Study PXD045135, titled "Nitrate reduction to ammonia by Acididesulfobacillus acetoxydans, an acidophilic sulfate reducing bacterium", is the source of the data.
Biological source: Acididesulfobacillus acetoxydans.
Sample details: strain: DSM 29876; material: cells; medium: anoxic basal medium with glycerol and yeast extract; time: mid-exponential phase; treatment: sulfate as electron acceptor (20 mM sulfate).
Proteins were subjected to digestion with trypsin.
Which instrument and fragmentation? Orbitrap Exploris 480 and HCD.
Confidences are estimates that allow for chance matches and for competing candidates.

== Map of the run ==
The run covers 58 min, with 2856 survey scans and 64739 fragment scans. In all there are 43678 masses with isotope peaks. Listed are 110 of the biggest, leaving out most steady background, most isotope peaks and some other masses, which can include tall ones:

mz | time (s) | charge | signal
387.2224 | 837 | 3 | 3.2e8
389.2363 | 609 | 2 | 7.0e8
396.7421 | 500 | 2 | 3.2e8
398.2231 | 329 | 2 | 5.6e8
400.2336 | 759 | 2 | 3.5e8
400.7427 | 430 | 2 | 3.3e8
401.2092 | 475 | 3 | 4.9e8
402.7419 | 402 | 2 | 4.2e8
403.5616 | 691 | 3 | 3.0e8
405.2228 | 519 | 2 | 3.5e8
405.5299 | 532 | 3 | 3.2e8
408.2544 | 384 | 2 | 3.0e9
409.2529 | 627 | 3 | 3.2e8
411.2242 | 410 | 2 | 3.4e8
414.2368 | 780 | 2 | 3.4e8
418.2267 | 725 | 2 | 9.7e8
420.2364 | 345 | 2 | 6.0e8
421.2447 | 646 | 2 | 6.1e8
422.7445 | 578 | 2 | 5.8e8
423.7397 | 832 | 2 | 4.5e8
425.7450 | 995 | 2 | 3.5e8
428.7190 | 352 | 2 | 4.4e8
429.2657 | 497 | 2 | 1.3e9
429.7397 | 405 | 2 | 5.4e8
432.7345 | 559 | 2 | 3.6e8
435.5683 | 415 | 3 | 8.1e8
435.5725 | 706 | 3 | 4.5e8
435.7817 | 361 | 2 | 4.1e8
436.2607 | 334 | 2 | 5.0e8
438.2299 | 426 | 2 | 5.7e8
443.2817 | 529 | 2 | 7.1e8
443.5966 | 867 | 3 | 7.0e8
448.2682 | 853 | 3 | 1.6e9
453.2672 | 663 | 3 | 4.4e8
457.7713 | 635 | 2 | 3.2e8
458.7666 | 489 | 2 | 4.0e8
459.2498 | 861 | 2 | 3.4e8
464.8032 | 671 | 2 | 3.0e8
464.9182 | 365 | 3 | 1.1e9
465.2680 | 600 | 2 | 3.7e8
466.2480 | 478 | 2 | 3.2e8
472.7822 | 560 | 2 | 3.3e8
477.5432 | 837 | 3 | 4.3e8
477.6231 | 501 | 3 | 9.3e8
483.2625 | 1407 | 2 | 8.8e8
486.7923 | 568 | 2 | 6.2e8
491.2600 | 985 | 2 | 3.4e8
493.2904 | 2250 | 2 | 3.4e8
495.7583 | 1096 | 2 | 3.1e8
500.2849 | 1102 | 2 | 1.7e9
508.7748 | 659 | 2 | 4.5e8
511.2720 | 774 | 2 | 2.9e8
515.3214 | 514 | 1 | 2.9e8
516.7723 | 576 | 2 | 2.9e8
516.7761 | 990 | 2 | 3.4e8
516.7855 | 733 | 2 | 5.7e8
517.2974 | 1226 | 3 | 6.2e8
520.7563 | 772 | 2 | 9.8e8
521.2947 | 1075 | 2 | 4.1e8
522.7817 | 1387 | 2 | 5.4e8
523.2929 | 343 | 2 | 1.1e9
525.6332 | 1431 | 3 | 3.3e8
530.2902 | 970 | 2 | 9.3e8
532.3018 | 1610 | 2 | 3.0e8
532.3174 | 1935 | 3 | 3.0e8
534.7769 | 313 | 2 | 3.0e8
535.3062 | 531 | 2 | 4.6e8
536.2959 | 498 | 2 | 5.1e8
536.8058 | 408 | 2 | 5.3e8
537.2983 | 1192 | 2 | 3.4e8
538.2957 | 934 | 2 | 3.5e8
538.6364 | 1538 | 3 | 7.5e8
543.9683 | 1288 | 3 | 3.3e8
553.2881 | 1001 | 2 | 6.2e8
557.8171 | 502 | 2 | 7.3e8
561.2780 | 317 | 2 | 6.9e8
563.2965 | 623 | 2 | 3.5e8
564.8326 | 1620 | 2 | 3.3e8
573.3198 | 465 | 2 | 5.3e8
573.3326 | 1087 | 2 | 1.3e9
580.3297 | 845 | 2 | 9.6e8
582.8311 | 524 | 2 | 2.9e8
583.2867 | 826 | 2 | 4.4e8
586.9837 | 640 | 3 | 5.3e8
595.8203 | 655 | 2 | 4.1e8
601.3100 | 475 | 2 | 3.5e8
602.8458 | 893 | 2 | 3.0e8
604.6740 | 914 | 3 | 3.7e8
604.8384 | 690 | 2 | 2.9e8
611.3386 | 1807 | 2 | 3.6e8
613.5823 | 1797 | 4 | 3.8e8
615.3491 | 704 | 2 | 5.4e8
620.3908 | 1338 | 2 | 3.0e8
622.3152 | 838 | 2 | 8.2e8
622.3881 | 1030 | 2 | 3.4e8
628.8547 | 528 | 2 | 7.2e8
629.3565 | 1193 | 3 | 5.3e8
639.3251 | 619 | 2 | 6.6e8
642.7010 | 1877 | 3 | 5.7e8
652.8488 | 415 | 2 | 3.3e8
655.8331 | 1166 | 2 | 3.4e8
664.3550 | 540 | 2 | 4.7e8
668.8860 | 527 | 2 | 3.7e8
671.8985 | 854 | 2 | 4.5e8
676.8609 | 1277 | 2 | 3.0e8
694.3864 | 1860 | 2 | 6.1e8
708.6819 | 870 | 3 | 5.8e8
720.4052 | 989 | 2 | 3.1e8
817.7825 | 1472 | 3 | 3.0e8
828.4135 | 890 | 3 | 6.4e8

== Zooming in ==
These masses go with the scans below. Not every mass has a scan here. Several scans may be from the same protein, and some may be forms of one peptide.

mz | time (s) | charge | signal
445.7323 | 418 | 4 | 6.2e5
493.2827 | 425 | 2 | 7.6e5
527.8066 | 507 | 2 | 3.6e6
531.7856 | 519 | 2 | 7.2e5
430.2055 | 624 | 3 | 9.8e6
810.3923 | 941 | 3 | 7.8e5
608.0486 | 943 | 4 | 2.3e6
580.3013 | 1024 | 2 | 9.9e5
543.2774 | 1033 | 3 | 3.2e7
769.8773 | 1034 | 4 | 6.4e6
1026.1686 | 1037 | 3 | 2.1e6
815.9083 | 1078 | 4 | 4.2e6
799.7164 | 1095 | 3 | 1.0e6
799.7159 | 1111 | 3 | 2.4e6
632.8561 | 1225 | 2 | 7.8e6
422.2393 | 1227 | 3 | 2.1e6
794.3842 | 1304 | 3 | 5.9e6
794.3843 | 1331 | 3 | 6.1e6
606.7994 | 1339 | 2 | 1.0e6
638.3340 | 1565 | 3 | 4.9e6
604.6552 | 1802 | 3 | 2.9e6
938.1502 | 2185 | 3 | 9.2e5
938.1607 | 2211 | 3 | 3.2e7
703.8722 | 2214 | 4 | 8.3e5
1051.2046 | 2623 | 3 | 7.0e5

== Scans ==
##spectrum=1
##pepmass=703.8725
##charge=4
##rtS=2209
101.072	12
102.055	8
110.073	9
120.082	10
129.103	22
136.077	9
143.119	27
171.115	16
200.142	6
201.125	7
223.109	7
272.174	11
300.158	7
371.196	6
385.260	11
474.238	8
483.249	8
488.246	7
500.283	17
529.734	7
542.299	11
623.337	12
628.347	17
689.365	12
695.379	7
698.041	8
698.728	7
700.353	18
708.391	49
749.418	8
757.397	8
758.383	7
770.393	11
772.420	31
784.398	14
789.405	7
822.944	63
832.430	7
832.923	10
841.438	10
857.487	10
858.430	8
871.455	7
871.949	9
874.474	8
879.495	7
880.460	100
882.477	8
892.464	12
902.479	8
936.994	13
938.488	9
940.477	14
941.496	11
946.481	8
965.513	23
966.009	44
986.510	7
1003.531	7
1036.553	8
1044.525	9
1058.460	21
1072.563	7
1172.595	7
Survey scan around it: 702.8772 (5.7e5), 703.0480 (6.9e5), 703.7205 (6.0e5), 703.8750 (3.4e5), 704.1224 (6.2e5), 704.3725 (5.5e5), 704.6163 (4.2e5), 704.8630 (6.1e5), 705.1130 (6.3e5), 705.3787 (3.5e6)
Proposed peptide: AVADLAQDVGIPSLRDYGITEQDIPR (confidence 99%)
From: Alcohol dehydrogenase (DEACI_1273, A0A8S0X475)
Fragment annotation: 880.460 [y15++]; 822.944 [y14-H2O++]; 966.009 [y17++ iso1]; 143.119 [a2]; 965.513 [y17++]; 628.347 [y5]; 500.283 [y4]; 171.115 [b2]; 940.477 [b10]; 784.398 [b8]; 936.994 [y16++]; 101.072 [Imm-Q]; 272.174 [y2]; 385.260 [y3]; 871.949 [y15-NH3++]; 136.077 [Imm-Y]; 102.055 [Imm-E]; 858.430 [y7]; 483.249 [y4-NH3]; 757.397 [y6]; 1036.553 [b11-NH3]; 1072.563 [y19++]; 488.246 [y12+++]; 871.455 [y15-H2O++]; 300.158 [internal ADL]; 371.196 [internal ADLA]

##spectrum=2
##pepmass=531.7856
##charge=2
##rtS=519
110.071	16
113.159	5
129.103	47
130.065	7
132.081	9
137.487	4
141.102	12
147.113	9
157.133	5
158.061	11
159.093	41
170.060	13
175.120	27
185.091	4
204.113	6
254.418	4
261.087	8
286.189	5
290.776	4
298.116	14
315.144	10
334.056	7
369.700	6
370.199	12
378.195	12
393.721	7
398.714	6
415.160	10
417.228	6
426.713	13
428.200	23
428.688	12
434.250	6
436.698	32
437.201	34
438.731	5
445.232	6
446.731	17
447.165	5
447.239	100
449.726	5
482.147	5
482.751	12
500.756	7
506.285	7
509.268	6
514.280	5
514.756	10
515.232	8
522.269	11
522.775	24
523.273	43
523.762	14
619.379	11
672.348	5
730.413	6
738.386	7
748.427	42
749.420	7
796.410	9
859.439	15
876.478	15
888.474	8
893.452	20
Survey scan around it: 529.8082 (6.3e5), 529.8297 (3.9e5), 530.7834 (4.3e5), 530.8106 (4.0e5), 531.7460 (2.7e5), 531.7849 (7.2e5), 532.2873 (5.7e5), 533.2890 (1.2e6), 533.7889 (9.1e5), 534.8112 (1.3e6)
Proposed peptide: WQELKSSGK (confidence 99%)
From: Cytidylate kinase (cmk, A0A8S0WPN0)
Fragment annotation: 129.103 [y1-H2O]; 523.273 [prec-NH3++]; 748.427 [y7]; 159.093 [Imm-W]; 522.775 [prec-H2O++]; 876.478 [y8]; 859.439 [b7]; 298.116 [b2-NH3]; 378.195 [y4]; 619.379 [y6]; 315.144 [b2]; 147.113 [y1]; 506.285 [y5]; 730.413 [y7-H2O]; 449.726 [b8-H2O++]

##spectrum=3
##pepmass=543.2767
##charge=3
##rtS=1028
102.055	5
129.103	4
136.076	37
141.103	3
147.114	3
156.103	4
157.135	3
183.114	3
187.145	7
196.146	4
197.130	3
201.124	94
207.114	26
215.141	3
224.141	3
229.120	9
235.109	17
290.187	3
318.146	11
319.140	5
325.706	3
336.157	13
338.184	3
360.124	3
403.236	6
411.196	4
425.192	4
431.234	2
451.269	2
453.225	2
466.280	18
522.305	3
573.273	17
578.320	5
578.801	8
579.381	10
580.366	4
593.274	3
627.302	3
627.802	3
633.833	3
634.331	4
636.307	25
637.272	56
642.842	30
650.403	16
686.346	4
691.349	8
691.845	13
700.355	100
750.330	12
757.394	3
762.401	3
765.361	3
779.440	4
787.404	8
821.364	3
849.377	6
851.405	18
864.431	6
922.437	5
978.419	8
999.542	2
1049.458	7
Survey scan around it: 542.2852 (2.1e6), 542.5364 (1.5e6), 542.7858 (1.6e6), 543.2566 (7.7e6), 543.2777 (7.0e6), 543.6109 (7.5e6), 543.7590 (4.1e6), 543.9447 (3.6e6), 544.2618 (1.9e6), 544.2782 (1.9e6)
Proposed peptide: DIDERGYEAIYRK (confidence 99%)
From: Alcohol dehydrogenase (DEACI_1273, A0A8S0X475)
Fragment annotation: 700.355 [y11++]; 201.124 [a2]; 136.076 [Imm-Y]; 642.842 [y10++]; 466.280 [y3]; 650.403 [y5]; 691.845 [y11-NH3++]; 229.120 [b2]; 691.349 [y11-H2O++]; 978.419 [b8]; 1049.458 [b9]; 849.377 [b7]; 578.320 [y9++]; 102.055 [Imm-E]; 634.331 [y10-NH3++]; 779.440 [y6]; 425.192 [b7++]; 129.103 [y1-H2O]; 290.187 [y4++]; 325.706 [y5++]; 633.833 [y10-H2O++]; 147.114 [y1]; 999.542 [y8]
Probable co-eluting peptide: YATLPDM(+15.99)MK [z=2] - 235.109 [b2]; 336.157 [b3]; 637.272 [y5]; 851.405 [y7]; 922.437 [y8]

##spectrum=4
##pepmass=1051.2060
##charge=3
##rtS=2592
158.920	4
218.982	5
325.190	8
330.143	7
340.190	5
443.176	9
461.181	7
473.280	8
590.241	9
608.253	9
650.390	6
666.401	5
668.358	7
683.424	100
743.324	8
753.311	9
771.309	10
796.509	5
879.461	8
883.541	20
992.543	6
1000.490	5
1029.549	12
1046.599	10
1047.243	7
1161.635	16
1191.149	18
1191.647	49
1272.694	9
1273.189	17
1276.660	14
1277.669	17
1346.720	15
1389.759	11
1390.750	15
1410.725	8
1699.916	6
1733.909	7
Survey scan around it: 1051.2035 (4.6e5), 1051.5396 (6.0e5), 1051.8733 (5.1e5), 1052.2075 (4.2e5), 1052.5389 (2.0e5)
Proposed peptide: MGGSGAFYPLNPKVDDILDDYSIPLGQIR (confidence 90%)
From: Carbon monoxide dehydrogenase accessory protein CooC (DEACI_1306, A0A8S0X5P8)
Fragment annotation: 683.424 [y6]; 1191.647 [y21++ iso1]; 883.541 [y8]; 1191.149 [y21++]; 1273.189 [y22++ iso1]; 1277.669 [y11 iso1]; 1161.635 [y10]; 1276.660 [y11]; 1389.759 [y12]; 1046.599 [y9]; 771.309 [b8]; 443.176 [b6-H2O]; 608.253 [b7]; 753.311 [b8-H2O]; 1272.694 [y22++]; 590.241 [b7-H2O]; 743.324 [a8]; 325.190 [internal PLN]; 473.280 [y4]; 461.181 [b6]; 796.509 [y7]; 666.401 [y6-NH3]

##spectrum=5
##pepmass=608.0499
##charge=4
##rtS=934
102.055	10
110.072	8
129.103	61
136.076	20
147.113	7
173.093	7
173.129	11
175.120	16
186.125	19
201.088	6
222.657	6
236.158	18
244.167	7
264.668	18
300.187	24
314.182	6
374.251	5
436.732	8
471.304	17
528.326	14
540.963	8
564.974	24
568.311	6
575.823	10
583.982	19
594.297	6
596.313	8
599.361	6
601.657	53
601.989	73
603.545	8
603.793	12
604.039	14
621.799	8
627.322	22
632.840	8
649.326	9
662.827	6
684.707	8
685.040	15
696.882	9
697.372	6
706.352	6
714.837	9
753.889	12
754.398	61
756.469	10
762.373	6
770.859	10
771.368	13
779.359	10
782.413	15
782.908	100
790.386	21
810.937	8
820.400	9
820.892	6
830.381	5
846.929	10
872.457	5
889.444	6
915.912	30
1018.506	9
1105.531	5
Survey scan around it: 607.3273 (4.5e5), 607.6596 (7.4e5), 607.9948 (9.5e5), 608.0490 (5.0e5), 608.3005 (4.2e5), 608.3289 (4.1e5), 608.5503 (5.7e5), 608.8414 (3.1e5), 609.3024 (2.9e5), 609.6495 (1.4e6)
Proposed peptide: RLENGGYVESHWETGDAGPAKR (confidence 99%)
From: Transcriptional regulator PadR-like family (DEACI_1033, A0A8S0X3V0)
Fragment annotation: 754.398 [y8-NH3]; 915.912 [b16++]; 300.187 [y6++]; 627.322 [b6]; 790.386 [b7]; 136.076 [Imm-Y]; 236.158 [y4++]; 264.668 [y5++]; 471.304 [y4]; 175.120 [y1]; 528.326 [y5]; 604.039 [prec-NH3++++ iso1]; 771.368 [y14++ iso1]; 603.793 [prec-NH3++++]; 102.055 [Imm-E]; 779.359 [b13++]; 770.859 [y14++]; 820.400 [y15++]; 714.837 [b12++]; 1018.506 [b9]; 436.732 [y9++]; 110.072 [Imm-H]; 621.799 [b11++]; 603.545 [prec-H2O++++]; 599.361 [y6]; 820.892 [b14-H2O++]; 594.297 [y11++]; 697.372 [y7-NH3]; 662.827 [y12++]; 889.444 [b8]; 706.352 [y13++]; 1105.531 [b10]; 872.457 [y9]; 374.251 [y3]

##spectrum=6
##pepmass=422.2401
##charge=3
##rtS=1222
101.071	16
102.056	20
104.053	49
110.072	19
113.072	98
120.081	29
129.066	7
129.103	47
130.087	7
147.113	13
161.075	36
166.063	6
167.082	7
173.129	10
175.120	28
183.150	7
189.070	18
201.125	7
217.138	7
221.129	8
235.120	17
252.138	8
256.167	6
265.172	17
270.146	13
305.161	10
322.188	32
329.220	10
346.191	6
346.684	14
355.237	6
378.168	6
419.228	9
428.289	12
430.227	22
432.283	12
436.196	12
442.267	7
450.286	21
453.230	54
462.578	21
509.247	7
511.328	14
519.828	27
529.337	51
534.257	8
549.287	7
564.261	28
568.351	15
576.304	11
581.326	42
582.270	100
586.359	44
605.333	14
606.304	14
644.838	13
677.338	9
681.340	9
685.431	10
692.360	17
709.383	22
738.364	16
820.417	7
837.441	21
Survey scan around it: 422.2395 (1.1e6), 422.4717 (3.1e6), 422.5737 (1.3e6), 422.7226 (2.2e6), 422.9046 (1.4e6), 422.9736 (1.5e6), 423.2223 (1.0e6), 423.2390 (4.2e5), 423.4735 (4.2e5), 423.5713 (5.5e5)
Proposed peptide: VKTFEMPTAIK (confidence 99%)
From: Alcohol dehydrogenase (DEACI_1273, A0A8S0X475)
Fragment annotation: 529.337 [y5]; 104.053 [Imm-M]; 129.103 [y1-H2O]; 120.081 [Imm-F]; 102.056 [Imm-E]; 265.172 [y5++]; 511.328 [y5-H2O]; 605.333 [b5]; 147.113 [y1]; 432.283 [y4]; 329.220 [b3]; 130.087 [y1-NH3]; 256.167 [y5-H2O++]
Probable co-eluting peptide: GMLPHNSLGAQMFRK [z=4] - 189.070 [b2]; 450.286 [y3]; 581.326 [y4]; 709.383 [y5]; 837.441 [y7]

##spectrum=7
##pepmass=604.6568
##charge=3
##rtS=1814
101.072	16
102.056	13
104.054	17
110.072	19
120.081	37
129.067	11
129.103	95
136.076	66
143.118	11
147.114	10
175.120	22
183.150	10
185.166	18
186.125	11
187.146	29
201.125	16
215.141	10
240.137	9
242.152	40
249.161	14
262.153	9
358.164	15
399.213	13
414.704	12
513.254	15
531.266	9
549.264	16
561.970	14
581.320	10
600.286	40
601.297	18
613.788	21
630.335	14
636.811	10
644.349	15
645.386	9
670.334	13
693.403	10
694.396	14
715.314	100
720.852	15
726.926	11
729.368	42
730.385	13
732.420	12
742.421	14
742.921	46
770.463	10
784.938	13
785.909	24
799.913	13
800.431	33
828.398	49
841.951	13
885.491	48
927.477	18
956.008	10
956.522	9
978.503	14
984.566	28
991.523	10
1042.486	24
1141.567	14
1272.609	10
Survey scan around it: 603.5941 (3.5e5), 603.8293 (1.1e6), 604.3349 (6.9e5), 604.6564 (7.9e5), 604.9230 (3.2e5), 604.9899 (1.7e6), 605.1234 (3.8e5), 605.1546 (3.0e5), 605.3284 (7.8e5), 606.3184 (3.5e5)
Proposed peptide: AGLLGKMVDVLDSNHSR (confidence 99%)
From: Alcohol dehydrogenase (DEACI_1273, A0A8S0X475)
Fragment annotation: 715.314 [y6]; 828.398 [y7]; 885.491 [b9]; 729.368 [y13++]; 242.152 [b3]; 600.286 [y5]; 984.566 [b10]; 1042.486 [y9]; 785.909 [y14++]; 175.120 [y1]; 110.072 [Imm-H]; 927.477 [y8]; 104.054 [Imm-M]; 101.072 [a2]; 358.164 [y6++]; 720.852 [y13-NH3++]; 513.254 [y4]; 561.970 [y15+++]; 1141.567 [y10]; 399.213 [y3]; 414.704 [y7++]; 186.125 [internal GK]; 129.067 [b2]; 636.811 [y11++]; 1272.609 [y11]; 770.463 [b8]; 262.153 [y2]

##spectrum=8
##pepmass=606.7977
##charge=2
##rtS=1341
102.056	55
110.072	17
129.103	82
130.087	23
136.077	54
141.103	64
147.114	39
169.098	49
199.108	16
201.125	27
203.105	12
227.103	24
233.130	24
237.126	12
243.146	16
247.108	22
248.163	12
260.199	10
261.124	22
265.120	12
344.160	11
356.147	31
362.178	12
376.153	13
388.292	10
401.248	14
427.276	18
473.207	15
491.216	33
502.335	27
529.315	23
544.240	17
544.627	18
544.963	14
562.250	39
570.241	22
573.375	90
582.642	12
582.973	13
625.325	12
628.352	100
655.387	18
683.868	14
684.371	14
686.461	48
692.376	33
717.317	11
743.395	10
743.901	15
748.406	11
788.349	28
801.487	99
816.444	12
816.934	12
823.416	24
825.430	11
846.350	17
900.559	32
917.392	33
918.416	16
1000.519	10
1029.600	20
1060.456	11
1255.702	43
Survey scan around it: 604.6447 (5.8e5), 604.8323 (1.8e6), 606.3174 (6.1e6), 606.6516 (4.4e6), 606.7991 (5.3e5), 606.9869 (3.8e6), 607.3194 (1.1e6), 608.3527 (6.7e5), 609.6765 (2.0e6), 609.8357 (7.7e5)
Proposed peptide: GANFMYGPTVR (confidence 90%)
From: Activator of (R)-2-hydroxyglutaryl-CoA dehydratase (DEACI_1769, A0A8S0XBE0)
Fragment annotation: 136.077 [Imm-Y]; 692.376 [y6]; 823.416 [y7]; 529.315 [y5]
Probable co-eluting peptide: APYTEPEEVDIANKIK [z=3] - 147.114 [y1]; 169.098 [b2]; 260.199 [y2]; 388.292 [y3]; 502.335 [y4]; 562.250 [b5]; 573.375 [y5]; 686.461 [y6]; 788.349 [b7]; 801.487 [y7]; 917.392 [b8]; 1029.600 [y9]

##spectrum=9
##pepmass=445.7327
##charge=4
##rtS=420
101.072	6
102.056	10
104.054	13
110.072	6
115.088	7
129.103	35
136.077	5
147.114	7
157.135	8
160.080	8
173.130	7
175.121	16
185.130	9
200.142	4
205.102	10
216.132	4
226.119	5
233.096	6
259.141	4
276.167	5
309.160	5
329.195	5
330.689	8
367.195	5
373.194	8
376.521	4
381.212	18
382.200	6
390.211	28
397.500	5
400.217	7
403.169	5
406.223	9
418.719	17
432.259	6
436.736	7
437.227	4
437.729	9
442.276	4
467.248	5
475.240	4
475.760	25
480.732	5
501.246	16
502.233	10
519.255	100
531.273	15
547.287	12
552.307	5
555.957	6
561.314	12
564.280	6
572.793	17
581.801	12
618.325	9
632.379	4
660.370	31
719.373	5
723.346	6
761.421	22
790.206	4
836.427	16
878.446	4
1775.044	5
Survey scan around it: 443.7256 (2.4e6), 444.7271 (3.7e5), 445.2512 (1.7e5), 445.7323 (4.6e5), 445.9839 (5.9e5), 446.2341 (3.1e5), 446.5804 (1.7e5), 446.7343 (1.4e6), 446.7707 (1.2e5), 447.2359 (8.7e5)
Proposed peptide: LAKEAAHDPQTVENTR (confidence 99%)
From: Alcohol dehydrogenase (DEACI_1273, A0A8S0X475)
Fragment annotation: 519.255 [y4]; 390.211 [y3]; 418.719 [b8++]; 572.793 [b11-H2O++]; 175.121 [y1]; 501.246 [y4-H2O]; 836.427 [b8]; 531.273 [b10++]; 581.801 [b11++]; 102.056 [Imm-E]; 502.233 [y4-NH3]; 618.325 [y5]; 185.130 [b2]; 157.135 [a2]; 110.072 [Imm-H]; 101.072 [Imm-Q]; 276.167 [y2]; 467.248 [b9++]; 719.373 [y6]; 226.119 [internal PQ]; 442.276 [b4]; 200.142 [internal AK]; 259.141 [y2-NH3]

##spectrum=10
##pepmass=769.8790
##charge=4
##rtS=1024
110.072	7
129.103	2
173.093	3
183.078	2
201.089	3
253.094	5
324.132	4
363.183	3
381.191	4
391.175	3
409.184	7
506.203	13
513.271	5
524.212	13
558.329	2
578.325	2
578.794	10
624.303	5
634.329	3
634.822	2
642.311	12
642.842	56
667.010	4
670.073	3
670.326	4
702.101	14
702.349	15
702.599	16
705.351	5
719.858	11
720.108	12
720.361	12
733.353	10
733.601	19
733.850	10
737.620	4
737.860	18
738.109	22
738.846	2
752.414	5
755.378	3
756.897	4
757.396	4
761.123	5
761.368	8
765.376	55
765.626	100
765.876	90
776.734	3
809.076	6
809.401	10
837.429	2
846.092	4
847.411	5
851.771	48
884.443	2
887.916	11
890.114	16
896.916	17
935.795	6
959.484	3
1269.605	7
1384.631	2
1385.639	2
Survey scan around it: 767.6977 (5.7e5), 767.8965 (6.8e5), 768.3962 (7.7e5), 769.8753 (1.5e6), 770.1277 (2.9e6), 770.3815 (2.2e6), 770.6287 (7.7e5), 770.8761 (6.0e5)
Proposed peptide: EAAHDPQTVENTRDIDERGYEAIYRK (confidence 90%)
From: Alcohol dehydrogenase (DEACI_1273, A0A8S0X475)
Fragment annotation: 765.626 [prec-NH3++++]; 765.876 [prec-NH3++++ iso1]; 642.842 [y10++]; 765.376 [prec-H2O++++]; 851.771 [y21+++]; 896.916 [b16++]; 890.114 [y22+++]; 702.599 [y23++++ iso2]; 702.349 [y23++++ iso1]; 702.101 [y23++++]; 524.212 [b5]; 506.203 [b5-H2O]; 720.361 [y24++++ iso2]; 720.108 [y24++++ iso1]; 887.916 [b16-H2O++]; 719.858 [y24++++]; 110.072 [Imm-H]; 409.184 [b4]; 935.795 [y23+++]; 253.094 [internal HD]; 737.620 [y25++++]; 757.396 [y12++ iso1]; 756.897 [y12++]; 324.132 [internal AHD]; 667.010 [y16+++]; 381.191 [a4]; 391.175 [b4-H2O]; 959.484 [y24+++]; 201.089 [b2]; 634.329 [y10-NH3++]; 173.093 [a2]; 776.734 [y19+++]; 578.325 [y9++]; 183.078 [b2-H2O]; 129.103 [y1-H2O]

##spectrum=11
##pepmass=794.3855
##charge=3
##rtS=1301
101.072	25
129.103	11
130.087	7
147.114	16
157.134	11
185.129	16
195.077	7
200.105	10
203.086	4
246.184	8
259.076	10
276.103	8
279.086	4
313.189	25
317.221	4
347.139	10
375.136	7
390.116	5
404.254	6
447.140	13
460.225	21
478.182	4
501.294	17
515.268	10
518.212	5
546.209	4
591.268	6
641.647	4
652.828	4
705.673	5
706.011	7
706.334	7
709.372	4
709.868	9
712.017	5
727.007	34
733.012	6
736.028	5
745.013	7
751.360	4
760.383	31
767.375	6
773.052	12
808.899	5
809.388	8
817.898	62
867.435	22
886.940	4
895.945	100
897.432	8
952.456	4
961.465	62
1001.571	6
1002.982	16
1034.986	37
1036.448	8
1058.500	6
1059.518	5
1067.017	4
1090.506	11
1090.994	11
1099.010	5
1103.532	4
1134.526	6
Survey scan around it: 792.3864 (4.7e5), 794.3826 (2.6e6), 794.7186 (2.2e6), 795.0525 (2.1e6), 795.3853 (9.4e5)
Proposed peptide: IAQM(+15.99)MGVDTNGMDERGAALSAVK (confidence 99%)
From: Alcohol dehydrogenase (DEACI_1273, A0A8S0X475)
Fragment annotation: 895.945 [y18++]; 961.465 [y19++]; 817.898 [y16++]; 1034.986 [y20++]; 760.383 [y15++]; 101.072 [Imm-Q]; 313.189 [b3]; 867.435 [y17++]; 460.225 [b4]; 501.294 [y10++]; 147.114 [y1]; 185.129 [b2]; 1002.982 [y20-CH4SO++]; 773.052 [prec-CH4SO+++]; 129.103 [y1-H2O]; 157.134 [a2]; 1090.506 [y21-NH3++]; 347.139 [internal AQM(+15.99)]; 200.105 [internal AQ]; 709.868 [y14++]; 809.388 [y16-NH3++]; 276.103 [internal QM(+15.99)]; 246.184 [y2]; 130.087 [y1-NH3]; 733.012 [y21+++]; 404.254 [y4]; 1134.526 [y22++]; 1001.571 [y10]; 591.268 [b5]; 808.899 [y16-H2O++]; 1099.010 [y21++]; 317.221 [y3]; 886.940 [y18-H2O++]; 478.182 [internal AQM(+15.99)M]; 1067.017 [y21-CH4SO++]; 952.456 [y19-H2O++]; 279.086 [internal M(+15.99)M]

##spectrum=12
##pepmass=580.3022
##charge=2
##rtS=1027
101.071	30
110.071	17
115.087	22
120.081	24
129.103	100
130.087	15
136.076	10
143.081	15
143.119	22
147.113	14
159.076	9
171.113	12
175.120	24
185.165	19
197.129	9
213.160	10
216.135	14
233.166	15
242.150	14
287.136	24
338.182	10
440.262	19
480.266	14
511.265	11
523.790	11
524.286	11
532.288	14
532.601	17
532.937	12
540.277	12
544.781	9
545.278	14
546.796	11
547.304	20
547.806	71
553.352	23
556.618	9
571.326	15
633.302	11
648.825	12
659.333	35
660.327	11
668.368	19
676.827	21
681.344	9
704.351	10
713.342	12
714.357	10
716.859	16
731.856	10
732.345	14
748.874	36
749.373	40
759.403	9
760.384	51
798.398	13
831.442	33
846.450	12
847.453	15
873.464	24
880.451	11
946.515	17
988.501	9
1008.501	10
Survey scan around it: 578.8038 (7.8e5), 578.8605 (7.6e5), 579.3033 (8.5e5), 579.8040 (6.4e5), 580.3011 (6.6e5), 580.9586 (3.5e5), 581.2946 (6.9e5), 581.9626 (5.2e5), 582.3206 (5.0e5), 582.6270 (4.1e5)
Proposed peptide: TGQLTGGPSWR (confidence 99%)
From: tRNA-dihydrouridine synthase (DEACI_0559, A0A8S0Y1T3)
Fragment annotation: 760.384 [y7]; 659.333 [y6]; 101.071 [Imm-Q]; 873.464 [y8]; 175.120 [y1]; 287.136 [b3]; 545.278 [y4]; 540.277 [b6-H2O]; 159.076 [b2]

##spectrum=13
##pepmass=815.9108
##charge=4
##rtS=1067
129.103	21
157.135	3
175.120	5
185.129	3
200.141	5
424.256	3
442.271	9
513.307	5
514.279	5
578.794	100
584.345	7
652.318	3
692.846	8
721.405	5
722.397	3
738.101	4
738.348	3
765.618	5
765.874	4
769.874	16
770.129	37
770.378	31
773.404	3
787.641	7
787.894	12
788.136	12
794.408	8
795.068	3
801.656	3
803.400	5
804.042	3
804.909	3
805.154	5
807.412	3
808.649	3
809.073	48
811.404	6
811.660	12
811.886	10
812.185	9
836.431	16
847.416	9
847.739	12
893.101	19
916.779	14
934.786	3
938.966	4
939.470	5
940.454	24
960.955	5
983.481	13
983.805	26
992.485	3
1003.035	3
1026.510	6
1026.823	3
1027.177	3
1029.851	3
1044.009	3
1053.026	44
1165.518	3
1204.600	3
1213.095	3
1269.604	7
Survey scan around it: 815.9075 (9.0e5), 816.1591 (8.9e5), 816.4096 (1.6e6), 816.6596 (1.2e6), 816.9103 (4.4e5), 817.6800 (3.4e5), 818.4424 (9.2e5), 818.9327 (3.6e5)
Relative to scan 9, the neutral mass is about 1480.71 Da heavier. Shared peaks include scan 9's b2, b4, b8 and y1.
Proposed peptide: LAKEAAHDPQTVENTRDIDERGYEAIYR (confidence 90%)
From: Alcohol dehydrogenase (DEACI_1273, A0A8S0X475)
Fragment annotation: 578.794 [y9++]; 809.073 [y20+++]; 1053.026 [b19++]; 940.454 [y24+++]; 893.101 [y22+++]; 836.431 [b8]; 916.779 [y23+++]; 983.481 [y25+++]; 811.660 [prec-NH3++++]; 787.894 [y27++++ iso1]; 442.271 [b4]; 847.416 [y21+++]; 692.846 [y11++]; 794.408 [b15-H2O++]; 584.345 [b6]; 787.641 [y27++++]; 811.404 [prec-H2O++++]; 721.405 [b7]; 514.279 [y8++]; 175.120 [y1]; 513.307 [b5]; 200.141 [internal AK]; 803.400 [b15++]; 939.470 [b17++ iso1]; 938.966 [b17++]; 1213.095 [y20++]; 424.256 [b4-H2O]; 1044.009 [b19-H2O++]; 157.135 [a2]; 185.129 [b2]; 1204.600 [y20-NH3++]

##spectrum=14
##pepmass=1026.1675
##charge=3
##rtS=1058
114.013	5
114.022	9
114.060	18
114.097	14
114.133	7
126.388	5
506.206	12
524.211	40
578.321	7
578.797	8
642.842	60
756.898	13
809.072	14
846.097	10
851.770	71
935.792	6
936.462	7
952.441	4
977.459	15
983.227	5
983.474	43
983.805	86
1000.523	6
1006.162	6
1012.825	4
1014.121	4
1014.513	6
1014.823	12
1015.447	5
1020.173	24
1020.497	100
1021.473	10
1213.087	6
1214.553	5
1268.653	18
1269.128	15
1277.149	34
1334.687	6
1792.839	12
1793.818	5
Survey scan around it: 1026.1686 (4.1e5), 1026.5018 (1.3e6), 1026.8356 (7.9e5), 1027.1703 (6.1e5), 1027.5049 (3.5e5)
The same neutral mass as scan 10, at another charge. The peaks in common include that scan's b5, y9++, y10++, y12++ and y23+++.
Proposed peptide: EAAHDPQTVENTRDIDERGYEAIYRK (confidence 60%)
From: Alcohol dehydrogenase (DEACI_1273, A0A8S0X475), if the peptide is right
Fragment annotation: 1020.497 [prec-NH3+++]; 642.842 [y10++]; 524.211 [b5]; 1277.149 [y21++]; 1020.173 [prec-H2O+++]; 756.898 [y12++]; 506.206 [b5-H2O]; 1792.839 [b16]; 578.321 [y9++]; 935.792 [y23+++]; 952.441 [b17-H2O++]

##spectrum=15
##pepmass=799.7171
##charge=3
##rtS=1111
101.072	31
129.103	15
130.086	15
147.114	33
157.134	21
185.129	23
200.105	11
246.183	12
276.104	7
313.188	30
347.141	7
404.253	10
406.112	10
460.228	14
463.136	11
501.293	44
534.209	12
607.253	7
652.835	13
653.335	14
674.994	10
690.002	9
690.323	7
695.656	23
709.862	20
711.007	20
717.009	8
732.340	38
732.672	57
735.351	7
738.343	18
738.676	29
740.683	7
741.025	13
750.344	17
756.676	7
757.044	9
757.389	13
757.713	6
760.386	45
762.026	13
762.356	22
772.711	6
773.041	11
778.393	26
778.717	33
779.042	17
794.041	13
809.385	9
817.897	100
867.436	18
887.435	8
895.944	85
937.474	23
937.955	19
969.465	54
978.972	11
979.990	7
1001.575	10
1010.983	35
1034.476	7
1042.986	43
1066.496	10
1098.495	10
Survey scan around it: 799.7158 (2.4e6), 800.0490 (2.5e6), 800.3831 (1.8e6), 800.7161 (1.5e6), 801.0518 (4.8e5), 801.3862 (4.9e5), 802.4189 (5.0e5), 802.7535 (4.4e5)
Compared with scan 11, the neutral mass is about 15.99 Da heavier. Recurring here: that scan's y4, y10, y10++, y14++, y15++, y16++, y17++ and y18++. Moved by the same mass, divided by the ion's charge: that scan's b5 to 607.253, y19++ to 969.465, y20++ to 1042.986, y21+++ to 738.343.
Proposed peptide: IAQM(+15.99)M(+15.99)GVDTNGMDERGAALSAVK (confidence 99%)
From: Alcohol dehydrogenase (DEACI_1273, A0A8S0X475)
Fragment annotation: 817.897 [y16++]; 895.944 [y18++]; 969.465 [y19++]; 760.386 [y15++]; 501.293 [y10++]; 1042.986 [y20++]; 1010.983 [y20-CH4SO++]; 147.114 [y1]; 101.072 [Imm-Q]; 313.188 [b3]; 738.676 [y21+++ iso1]; 695.656 [y20+++]; 185.129 [b2]; 762.356 [y22+++ iso1]; 157.134 [a2]; 709.862 [y14++]; 738.343 [y21+++]; 867.436 [y17++]; 129.103 [y1-H2O]; 130.086 [y1-NH3]; 460.228 [b4]; 653.335 [y13++ iso1]; 762.026 [y22+++]; 652.835 [y13++]; 794.041 [prec-NH3+++]; 246.183 [y2]; 200.105 [internal AQ]; 404.253 [y4]; 1098.495 [y21-NH3++]; 1001.575 [y10]; 809.385 [y16-NH3++]; 887.435 [y18-NH3++]; 347.141 [internal AQM(+15.99)]; 1034.476 [y20-NH3++]; 607.253 [b5]; 276.104 [internal QM(+15.99)]

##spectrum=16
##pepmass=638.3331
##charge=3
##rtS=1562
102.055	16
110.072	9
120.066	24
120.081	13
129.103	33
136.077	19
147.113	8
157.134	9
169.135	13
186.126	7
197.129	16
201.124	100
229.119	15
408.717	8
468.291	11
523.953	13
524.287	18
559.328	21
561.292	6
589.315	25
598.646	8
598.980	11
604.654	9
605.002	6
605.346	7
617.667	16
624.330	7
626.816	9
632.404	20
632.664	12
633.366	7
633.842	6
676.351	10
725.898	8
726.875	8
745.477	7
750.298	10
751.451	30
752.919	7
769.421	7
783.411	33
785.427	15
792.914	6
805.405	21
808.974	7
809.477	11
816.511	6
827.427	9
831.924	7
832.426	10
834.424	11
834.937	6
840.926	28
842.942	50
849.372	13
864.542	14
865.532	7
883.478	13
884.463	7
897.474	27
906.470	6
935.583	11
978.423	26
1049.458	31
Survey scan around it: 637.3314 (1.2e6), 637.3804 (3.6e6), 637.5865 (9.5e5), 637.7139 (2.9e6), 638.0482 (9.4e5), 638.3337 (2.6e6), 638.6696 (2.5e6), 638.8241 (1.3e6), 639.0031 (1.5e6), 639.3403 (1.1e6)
Compared with scan 3, this peptide measures about 285.17 Da heavier. Shared peaks include scan 3's b2, b7, b8 and b9. Shifted by that mass, divided by the ion's charge: that scan's y3 to 751.451 (y6 here), y5 to 935.583 (y8 here), y5++ to 468.291 (y8++ here), y10++ to 785.427 (y13++ here), y11++ to 842.942 (y14++ here).
Proposed peptide: DIDERGYEAIYRKALT (confidence 99%)
From: Alcohol dehydrogenase (DEACI_1273, A0A8S0X475)
Fragment annotation: 201.124 [a2]; 842.942 [y14++]; 1049.458 [b9]; 751.451 [y6]; 840.926 [b14++]; 897.474 [b15++]; 978.423 [b8]; 120.066 [y1]; 805.405 [b13++]; 136.077 [Imm-Y]; 524.287 [y13+++ iso1]; 102.055 [y1-H2O]; 229.119 [b2]; 785.427 [y13++]; 864.542 [y7]; 849.372 [b7]; 523.953 [y13+++]; 632.664 [prec-NH3+++]; 834.424 [y14-NH3++]; 935.583 [y8]; 468.291 [y8++]; 832.426 [b14-H2O++ iso1]; 831.924 [b14-H2O++]; 605.346 [y10-H2O++]; 633.842 [y11-H2O++]

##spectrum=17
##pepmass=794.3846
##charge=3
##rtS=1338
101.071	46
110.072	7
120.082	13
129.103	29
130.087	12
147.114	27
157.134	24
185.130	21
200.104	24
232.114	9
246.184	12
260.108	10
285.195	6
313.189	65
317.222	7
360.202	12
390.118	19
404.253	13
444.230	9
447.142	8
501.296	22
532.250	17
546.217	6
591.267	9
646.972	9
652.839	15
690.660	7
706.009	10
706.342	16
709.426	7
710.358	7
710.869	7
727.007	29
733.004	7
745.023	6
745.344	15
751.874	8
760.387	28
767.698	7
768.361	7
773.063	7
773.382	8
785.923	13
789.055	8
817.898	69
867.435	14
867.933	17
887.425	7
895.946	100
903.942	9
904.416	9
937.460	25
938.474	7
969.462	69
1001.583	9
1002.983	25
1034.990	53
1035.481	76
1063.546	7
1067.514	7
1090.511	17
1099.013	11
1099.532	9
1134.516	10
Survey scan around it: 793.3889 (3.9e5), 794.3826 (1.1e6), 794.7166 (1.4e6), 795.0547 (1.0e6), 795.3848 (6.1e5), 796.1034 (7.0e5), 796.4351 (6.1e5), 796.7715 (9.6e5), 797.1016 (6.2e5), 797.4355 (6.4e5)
Same precursor as scan 11. A modification may sit on another residue here, which would move the fragments between the two sites. Recurring here: scan 11's y10, y10++, y15++, y16++, y17++, y18++, y20++ and y21++.
Proposed peptide: IAQMM(+15.99)GVDTNGMDERGAALSAVK (confidence 99%)
From: Alcohol dehydrogenase (DEACI_1273, A0A8S0X475)
Fragment annotation: 895.946 [y18++]; 817.898 [y16++]; 969.462 [y19++]; 313.189 [b3]; 1034.990 [y20++]; 101.071 [Imm-Q]; 129.103 [y1-H2O]; 760.387 [y15++]; 147.114 [y1]; 1002.983 [y20-CH4SO++]; 937.460 [y19-CH4SO++]; 200.104 [internal AQ]; 157.134 [a2]; 501.296 [y10++]; 185.130 [b2]; 867.933 [y17++ iso1]; 1090.511 [y21-NH3++]; 652.839 [y13++]; 867.435 [y17++]; 404.253 [y4]; 246.184 [y2]; 130.087 [y1-NH3]; 1099.013 [y21++]; 260.108 [internal QM]; 1001.583 [y10]; 232.114 [internal QM-CO]; 444.230 [b4]; 591.267 [b5]; 751.874 [y15-NH3++]; 317.222 [y3]; 887.425 [y18-NH3++]; 285.195 [a3]

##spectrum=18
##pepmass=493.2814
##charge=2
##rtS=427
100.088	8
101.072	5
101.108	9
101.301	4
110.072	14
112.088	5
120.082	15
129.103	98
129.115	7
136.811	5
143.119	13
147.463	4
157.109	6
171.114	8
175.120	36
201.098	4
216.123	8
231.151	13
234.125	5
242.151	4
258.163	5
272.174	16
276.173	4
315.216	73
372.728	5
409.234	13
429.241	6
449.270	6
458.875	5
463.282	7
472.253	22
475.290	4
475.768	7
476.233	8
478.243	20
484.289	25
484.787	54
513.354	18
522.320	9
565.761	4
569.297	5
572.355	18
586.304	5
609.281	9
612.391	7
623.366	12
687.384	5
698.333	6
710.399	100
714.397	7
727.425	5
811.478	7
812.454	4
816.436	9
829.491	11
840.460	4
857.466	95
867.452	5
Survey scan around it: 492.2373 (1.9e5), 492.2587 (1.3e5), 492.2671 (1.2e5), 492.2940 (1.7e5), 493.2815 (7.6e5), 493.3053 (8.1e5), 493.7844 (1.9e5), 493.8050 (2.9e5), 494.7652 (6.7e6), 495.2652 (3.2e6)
Proposed peptide: KFSTLHPR (confidence 90%)
From: PF07136 protein (DEACI_0374, A0A8S0XUU5)
Fragment annotation: 710.399 [y6]; 857.466 [y7]; 175.120 [y1]; 272.174 [y2]; 120.082 [Imm-F]; 110.072 [Imm-H]; 409.234 [y3]; 623.366 [y5]; 522.320 [y4]; 101.108 [a1]; 129.115 [Imm-R]; 714.397 [b6]; 157.109 [y1-H2O]; 429.241 [y7++]; 258.163 [b2-H2O]; 112.088 [Imm-R-NH3]; 276.173 [b2]

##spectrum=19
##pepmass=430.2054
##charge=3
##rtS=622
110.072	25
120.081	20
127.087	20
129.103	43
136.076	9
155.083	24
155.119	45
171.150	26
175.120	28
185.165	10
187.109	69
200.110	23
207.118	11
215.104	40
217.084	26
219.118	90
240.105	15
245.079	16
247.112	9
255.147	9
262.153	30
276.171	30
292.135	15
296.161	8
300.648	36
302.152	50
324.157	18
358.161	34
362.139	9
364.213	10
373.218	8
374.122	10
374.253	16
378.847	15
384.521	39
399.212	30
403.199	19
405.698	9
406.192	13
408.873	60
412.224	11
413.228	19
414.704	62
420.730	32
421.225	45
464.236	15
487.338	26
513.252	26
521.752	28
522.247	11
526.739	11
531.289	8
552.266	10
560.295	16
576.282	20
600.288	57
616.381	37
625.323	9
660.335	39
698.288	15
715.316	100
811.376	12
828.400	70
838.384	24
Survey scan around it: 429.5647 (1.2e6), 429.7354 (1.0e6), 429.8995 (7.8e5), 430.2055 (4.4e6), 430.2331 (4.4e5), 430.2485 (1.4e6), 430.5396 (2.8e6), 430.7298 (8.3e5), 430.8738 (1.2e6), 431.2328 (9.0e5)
Relative to scan 7, the neutral mass is about 523.35 Da lighter. Recurring here: scan 7's y2, y3, y4, y5, y6, y6++, y7 and y7++. Moved by the same mass: that scan's b8 to 247.112 (b2 here), b9 to 362.139 (b3 here).
Proposed peptide: M(+15.99)VDVLDSNHSR (confidence 99%)
From: Alcohol dehydrogenase (DEACI_1273, A0A8S0X475)
Fragment annotation: 715.316 [y6]; 219.118 [a2]; 828.400 [y7]; 187.109 [internal VD-CO]; 414.704 [y7++]; 408.873 [prec-CH4SO+++]; 600.288 [y5]; 215.104 [internal VD]; 300.648 [y5++]; 358.161 [y6++]; 262.153 [y2]; 399.212 [y3]; 175.120 [y1]; 521.752 [y9++]; 513.252 [y4]; 110.072 [Imm-H]; 200.110 [y3++]; 292.135 [y5-NH3++]; 464.236 [y8++]; 698.288 [y6-NH3]; 406.192 [y7-NH3++]; 811.376 [y7-NH3]; 625.323 [b6-CH4SO]; 405.698 [y7-H2O++]; 247.112 [b2]; 362.139 [b3]

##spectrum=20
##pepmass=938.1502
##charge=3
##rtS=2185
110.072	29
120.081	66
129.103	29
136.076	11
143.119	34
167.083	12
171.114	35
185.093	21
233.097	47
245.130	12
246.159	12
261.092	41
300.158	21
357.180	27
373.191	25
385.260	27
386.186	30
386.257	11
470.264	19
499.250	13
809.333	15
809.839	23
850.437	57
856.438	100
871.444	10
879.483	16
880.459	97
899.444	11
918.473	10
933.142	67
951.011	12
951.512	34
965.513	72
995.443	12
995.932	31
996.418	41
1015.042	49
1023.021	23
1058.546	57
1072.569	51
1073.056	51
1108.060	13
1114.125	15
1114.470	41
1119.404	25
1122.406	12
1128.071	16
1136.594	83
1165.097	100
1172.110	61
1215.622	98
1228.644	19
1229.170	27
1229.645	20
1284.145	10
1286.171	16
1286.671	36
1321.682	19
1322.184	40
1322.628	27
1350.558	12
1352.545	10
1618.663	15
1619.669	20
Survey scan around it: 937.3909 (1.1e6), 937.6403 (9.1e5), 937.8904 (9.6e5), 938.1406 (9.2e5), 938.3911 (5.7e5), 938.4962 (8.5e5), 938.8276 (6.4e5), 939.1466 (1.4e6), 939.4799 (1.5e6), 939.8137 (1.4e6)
Same neutral mass as scan 1, in a different charge state and at about the same time. Shared peaks include scan 1's b2, y3, y15++, y17++ and y19++.
Proposed peptide: AVADLAQDVGIPSLRDYGITEQDIPR (confidence 90%)
From: Alcohol dehydrogenase (DEACI_1273, A0A8S0X475)
Fragment annotation: 880.459 [y15++]; 1136.594 [y20++]; 965.513 [y17++]; 1172.110 [y21++]; 1072.569 [y19++]; 1015.042 [y18++]; 1322.184 [y24++ iso1]; 1286.671 [y23++ iso1]; 171.114 [b2]; 143.119 [a2]; 357.180 [b4]; 385.260 [y3]; 300.158 [internal ADL]; 1228.644 [y22++]; 470.264 [b5]; 1321.682 [y24++]; 1286.171 [y23++]; 1128.071 [y20-NH3++]; 136.076 [Imm-Y]; 871.444 [y15-H2O++]

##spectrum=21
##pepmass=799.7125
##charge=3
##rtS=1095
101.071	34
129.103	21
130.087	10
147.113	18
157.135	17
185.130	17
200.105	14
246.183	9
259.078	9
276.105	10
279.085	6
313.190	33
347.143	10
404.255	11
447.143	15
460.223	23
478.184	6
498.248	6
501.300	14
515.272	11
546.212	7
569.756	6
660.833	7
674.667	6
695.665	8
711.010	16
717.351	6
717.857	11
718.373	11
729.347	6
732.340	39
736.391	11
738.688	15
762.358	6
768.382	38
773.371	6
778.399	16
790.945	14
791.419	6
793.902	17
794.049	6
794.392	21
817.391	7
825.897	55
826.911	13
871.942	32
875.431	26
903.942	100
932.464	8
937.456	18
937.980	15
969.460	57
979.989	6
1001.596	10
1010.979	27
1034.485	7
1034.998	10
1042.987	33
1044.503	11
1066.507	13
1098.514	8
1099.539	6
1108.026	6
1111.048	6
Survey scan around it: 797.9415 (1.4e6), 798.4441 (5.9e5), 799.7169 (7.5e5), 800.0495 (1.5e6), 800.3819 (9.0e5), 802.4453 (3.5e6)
The same precursor as scan 15 and at about the same time. A modification may sit on another residue here, which would move the fragments between the two sites. The peaks in common include that scan's b4, y1, y2, y4, y10, y10++, y19++ and y20++.
Proposed peptide: IAQM(+15.99)MGVDTNGM(+15.99)DERGAALSAVK (confidence 99%)
From: Alcohol dehydrogenase (DEACI_1273, A0A8S0X475)
Fragment annotation: 903.942 [y18++]; 969.460 [y19++]; 825.897 [y16++]; 768.382 [y15++]; 101.071 [Imm-Q]; 1042.987 [y20++]; 313.190 [b3]; 871.942 [y18-CH4SO++]; 1010.979 [y20-CH4SO++]; 875.431 [y17++]; 460.223 [b4]; 129.103 [y1-H2O]; 147.113 [y1]; 185.130 [b2]; 793.902 [y16-CH4SO++]; 157.135 [a2]; 200.105 [internal AQ]; 501.300 [y10++]; 404.255 [y4]; 717.857 [y14++]; 276.105 [internal QM(+15.99)]; 347.143 [internal AQM(+15.99)]; 1001.596 [y10]; 130.087 [y1-NH3]; 246.183 [y2]; 1098.514 [y21-NH3++]; 1034.485 [y20-NH3++]; 660.833 [y13++]; 817.391 [y16-NH3++]; 279.085 [internal M(+15.99)M]; 794.049 [prec-NH3+++]; 478.184 [internal AQM(+15.99)M]; 729.347 [b7-H2O]

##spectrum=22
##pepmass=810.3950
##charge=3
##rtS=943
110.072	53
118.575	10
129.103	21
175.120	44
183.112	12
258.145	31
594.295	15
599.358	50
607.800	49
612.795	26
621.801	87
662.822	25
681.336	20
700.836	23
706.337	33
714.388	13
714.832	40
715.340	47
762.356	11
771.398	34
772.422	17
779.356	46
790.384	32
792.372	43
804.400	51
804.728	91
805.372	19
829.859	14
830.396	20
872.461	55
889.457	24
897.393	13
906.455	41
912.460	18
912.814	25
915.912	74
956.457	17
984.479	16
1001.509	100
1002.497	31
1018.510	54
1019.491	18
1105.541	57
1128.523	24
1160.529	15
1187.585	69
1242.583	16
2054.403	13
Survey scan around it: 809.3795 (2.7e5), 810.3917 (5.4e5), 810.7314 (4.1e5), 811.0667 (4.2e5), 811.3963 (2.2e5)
The same neutral mass as scan 5, at another charge and at about the same time. Recurring here: scan 5's b13++, b16++, y1, y6, y9, y11++, y12++ and y13++.
Proposed peptide: RLENGGYVESHWETGDAGPAKR (confidence 99%)
From: Transcriptional regulator PadR-like family (DEACI_1033, A0A8S0X3V0)
Fragment annotation: 1001.509 [y10]; 804.728 [prec-NH3+++]; 621.801 [b11++]; 915.912 [b16++]; 1187.585 [y11]; 1105.541 [b10]; 872.461 [y9]; 1018.510 [b9]; 110.072 [Imm-H]; 804.400 [prec-H2O+++]; 599.358 [y6]; 715.340 [b12++ iso1]; 779.356 [b13++]; 175.120 [y1]; 714.832 [b12++]; 771.398 [y8]; 706.337 [y13++]; 790.384 [b7]; 612.795 [b11-H2O++]; 662.822 [y12++]; 889.457 [b8]; 1128.523 [y21-NH3++]; 984.479 [y10-NH3]; 1242.583 [b11]; 594.295 [y11++]; 714.388 [y7]; 762.356 [y14-NH3++]

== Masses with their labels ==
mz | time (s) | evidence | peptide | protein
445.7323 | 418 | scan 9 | LAKEAAHDPQTVENTR | Alcohol dehydrogenase (A0A8S0X475)
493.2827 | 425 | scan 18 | KFSTLHPR | PF07136 protein (A0A8S0XUU5)
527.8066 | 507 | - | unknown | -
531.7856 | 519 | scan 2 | WQELKSSGK | cmk
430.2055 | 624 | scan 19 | M(+15.99)VDVLDSNHSR | Alcohol dehydrogenase (A0A8S0X475)
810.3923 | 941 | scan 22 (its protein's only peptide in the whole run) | RLENGGYVESHWETGDAGPAKR | Transcriptional regulator PadR-like family (A0A8S0X3V0) (rests on one peptide)
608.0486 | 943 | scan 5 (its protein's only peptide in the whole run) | RLENGGYVESHWETGDAGPAKR | Transcriptional regulator PadR-like family (A0A8S0X3V0) (rests on one peptide)
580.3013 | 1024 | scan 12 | TGQLTGGPSWR | tRNA-dihydrouridine synthase (A0A8S0Y1T3)
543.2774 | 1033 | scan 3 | DIDERGYEAIYRK | Alcohol dehydrogenase (A0A8S0X475)
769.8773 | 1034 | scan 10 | EAAHDPQTVENTRDIDERGYEAIYRK | Alcohol dehydrogenase (A0A8S0X475)
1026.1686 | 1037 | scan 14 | EAAHDPQTVENTRDIDERGYEAIYRK (uncertain) | Alcohol dehydrogenase (A0A8S0X475), if the peptide is right
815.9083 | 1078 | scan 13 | LAKEAAHDPQTVENTRDIDERGYEAIYR | Alcohol dehydrogenase (A0A8S0X475)
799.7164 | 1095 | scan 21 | IAQM(+15.99)MGVDTNGM(+15.99)DERGAALSAVK | Alcohol dehydrogenase (A0A8S0X475)
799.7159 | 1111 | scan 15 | IAQM(+15.99)M(+15.99)GVDTNGMDERGAALSAVK | Alcohol dehydrogenase (A0A8S0X475)
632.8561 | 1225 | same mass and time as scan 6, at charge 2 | VKTFEMPTAIK | Alcohol dehydrogenase (A0A8S0X475)
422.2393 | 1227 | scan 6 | VKTFEMPTAIK | Alcohol dehydrogenase (A0A8S0X475)
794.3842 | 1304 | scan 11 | IAQM(+15.99)MGVDTNGMDERGAALSAVK | Alcohol dehydrogenase (A0A8S0X475)
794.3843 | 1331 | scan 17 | IAQMM(+15.99)GVDTNGMDERGAALSAVK | Alcohol dehydrogenase (A0A8S0X475)
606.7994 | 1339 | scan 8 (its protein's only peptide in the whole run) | GANFMYGPTVR | Activator of (R)-2-hydroxyglutaryl-CoA dehydratase (A0A8S0XBE0) (rests on one peptide)
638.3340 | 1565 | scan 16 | DIDERGYEAIYRKALT | Alcohol dehydrogenase (A0A8S0X475)
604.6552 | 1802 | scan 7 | AGLLGKMVDVLDSNHSR | Alcohol dehydrogenase (A0A8S0X475)
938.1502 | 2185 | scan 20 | AVADLAQDVGIPSLRDYGITEQDIPR | Alcohol dehydrogenase (A0A8S0X475)
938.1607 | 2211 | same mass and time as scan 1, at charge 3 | AVADLAQDVGIPSLRDYGITEQDIPR | Alcohol dehydrogenase (A0A8S0X475)
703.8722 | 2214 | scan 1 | AVADLAQDVGIPSLRDYGITEQDIPR | Alcohol dehydrogenase (A0A8S0X475)
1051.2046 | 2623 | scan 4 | MGGSGAFYPLNPKVDDILDDYSIPLGQIR | Carbon monoxide dehydrogenase accessory protein CooC (A0A8S0X5P8)

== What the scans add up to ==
- Scans 1, 3, 6, 7, 9, 10, 11, 13, 15, 16, 17, 19, 20 and 21: 10 peptides of Alcohol dehydrogenase (DEACI_1273, A0A8S0X475). These scans cover residues 9-19, 51-67 and 312-392 of its 392 residues. Scan 14 may belong here too.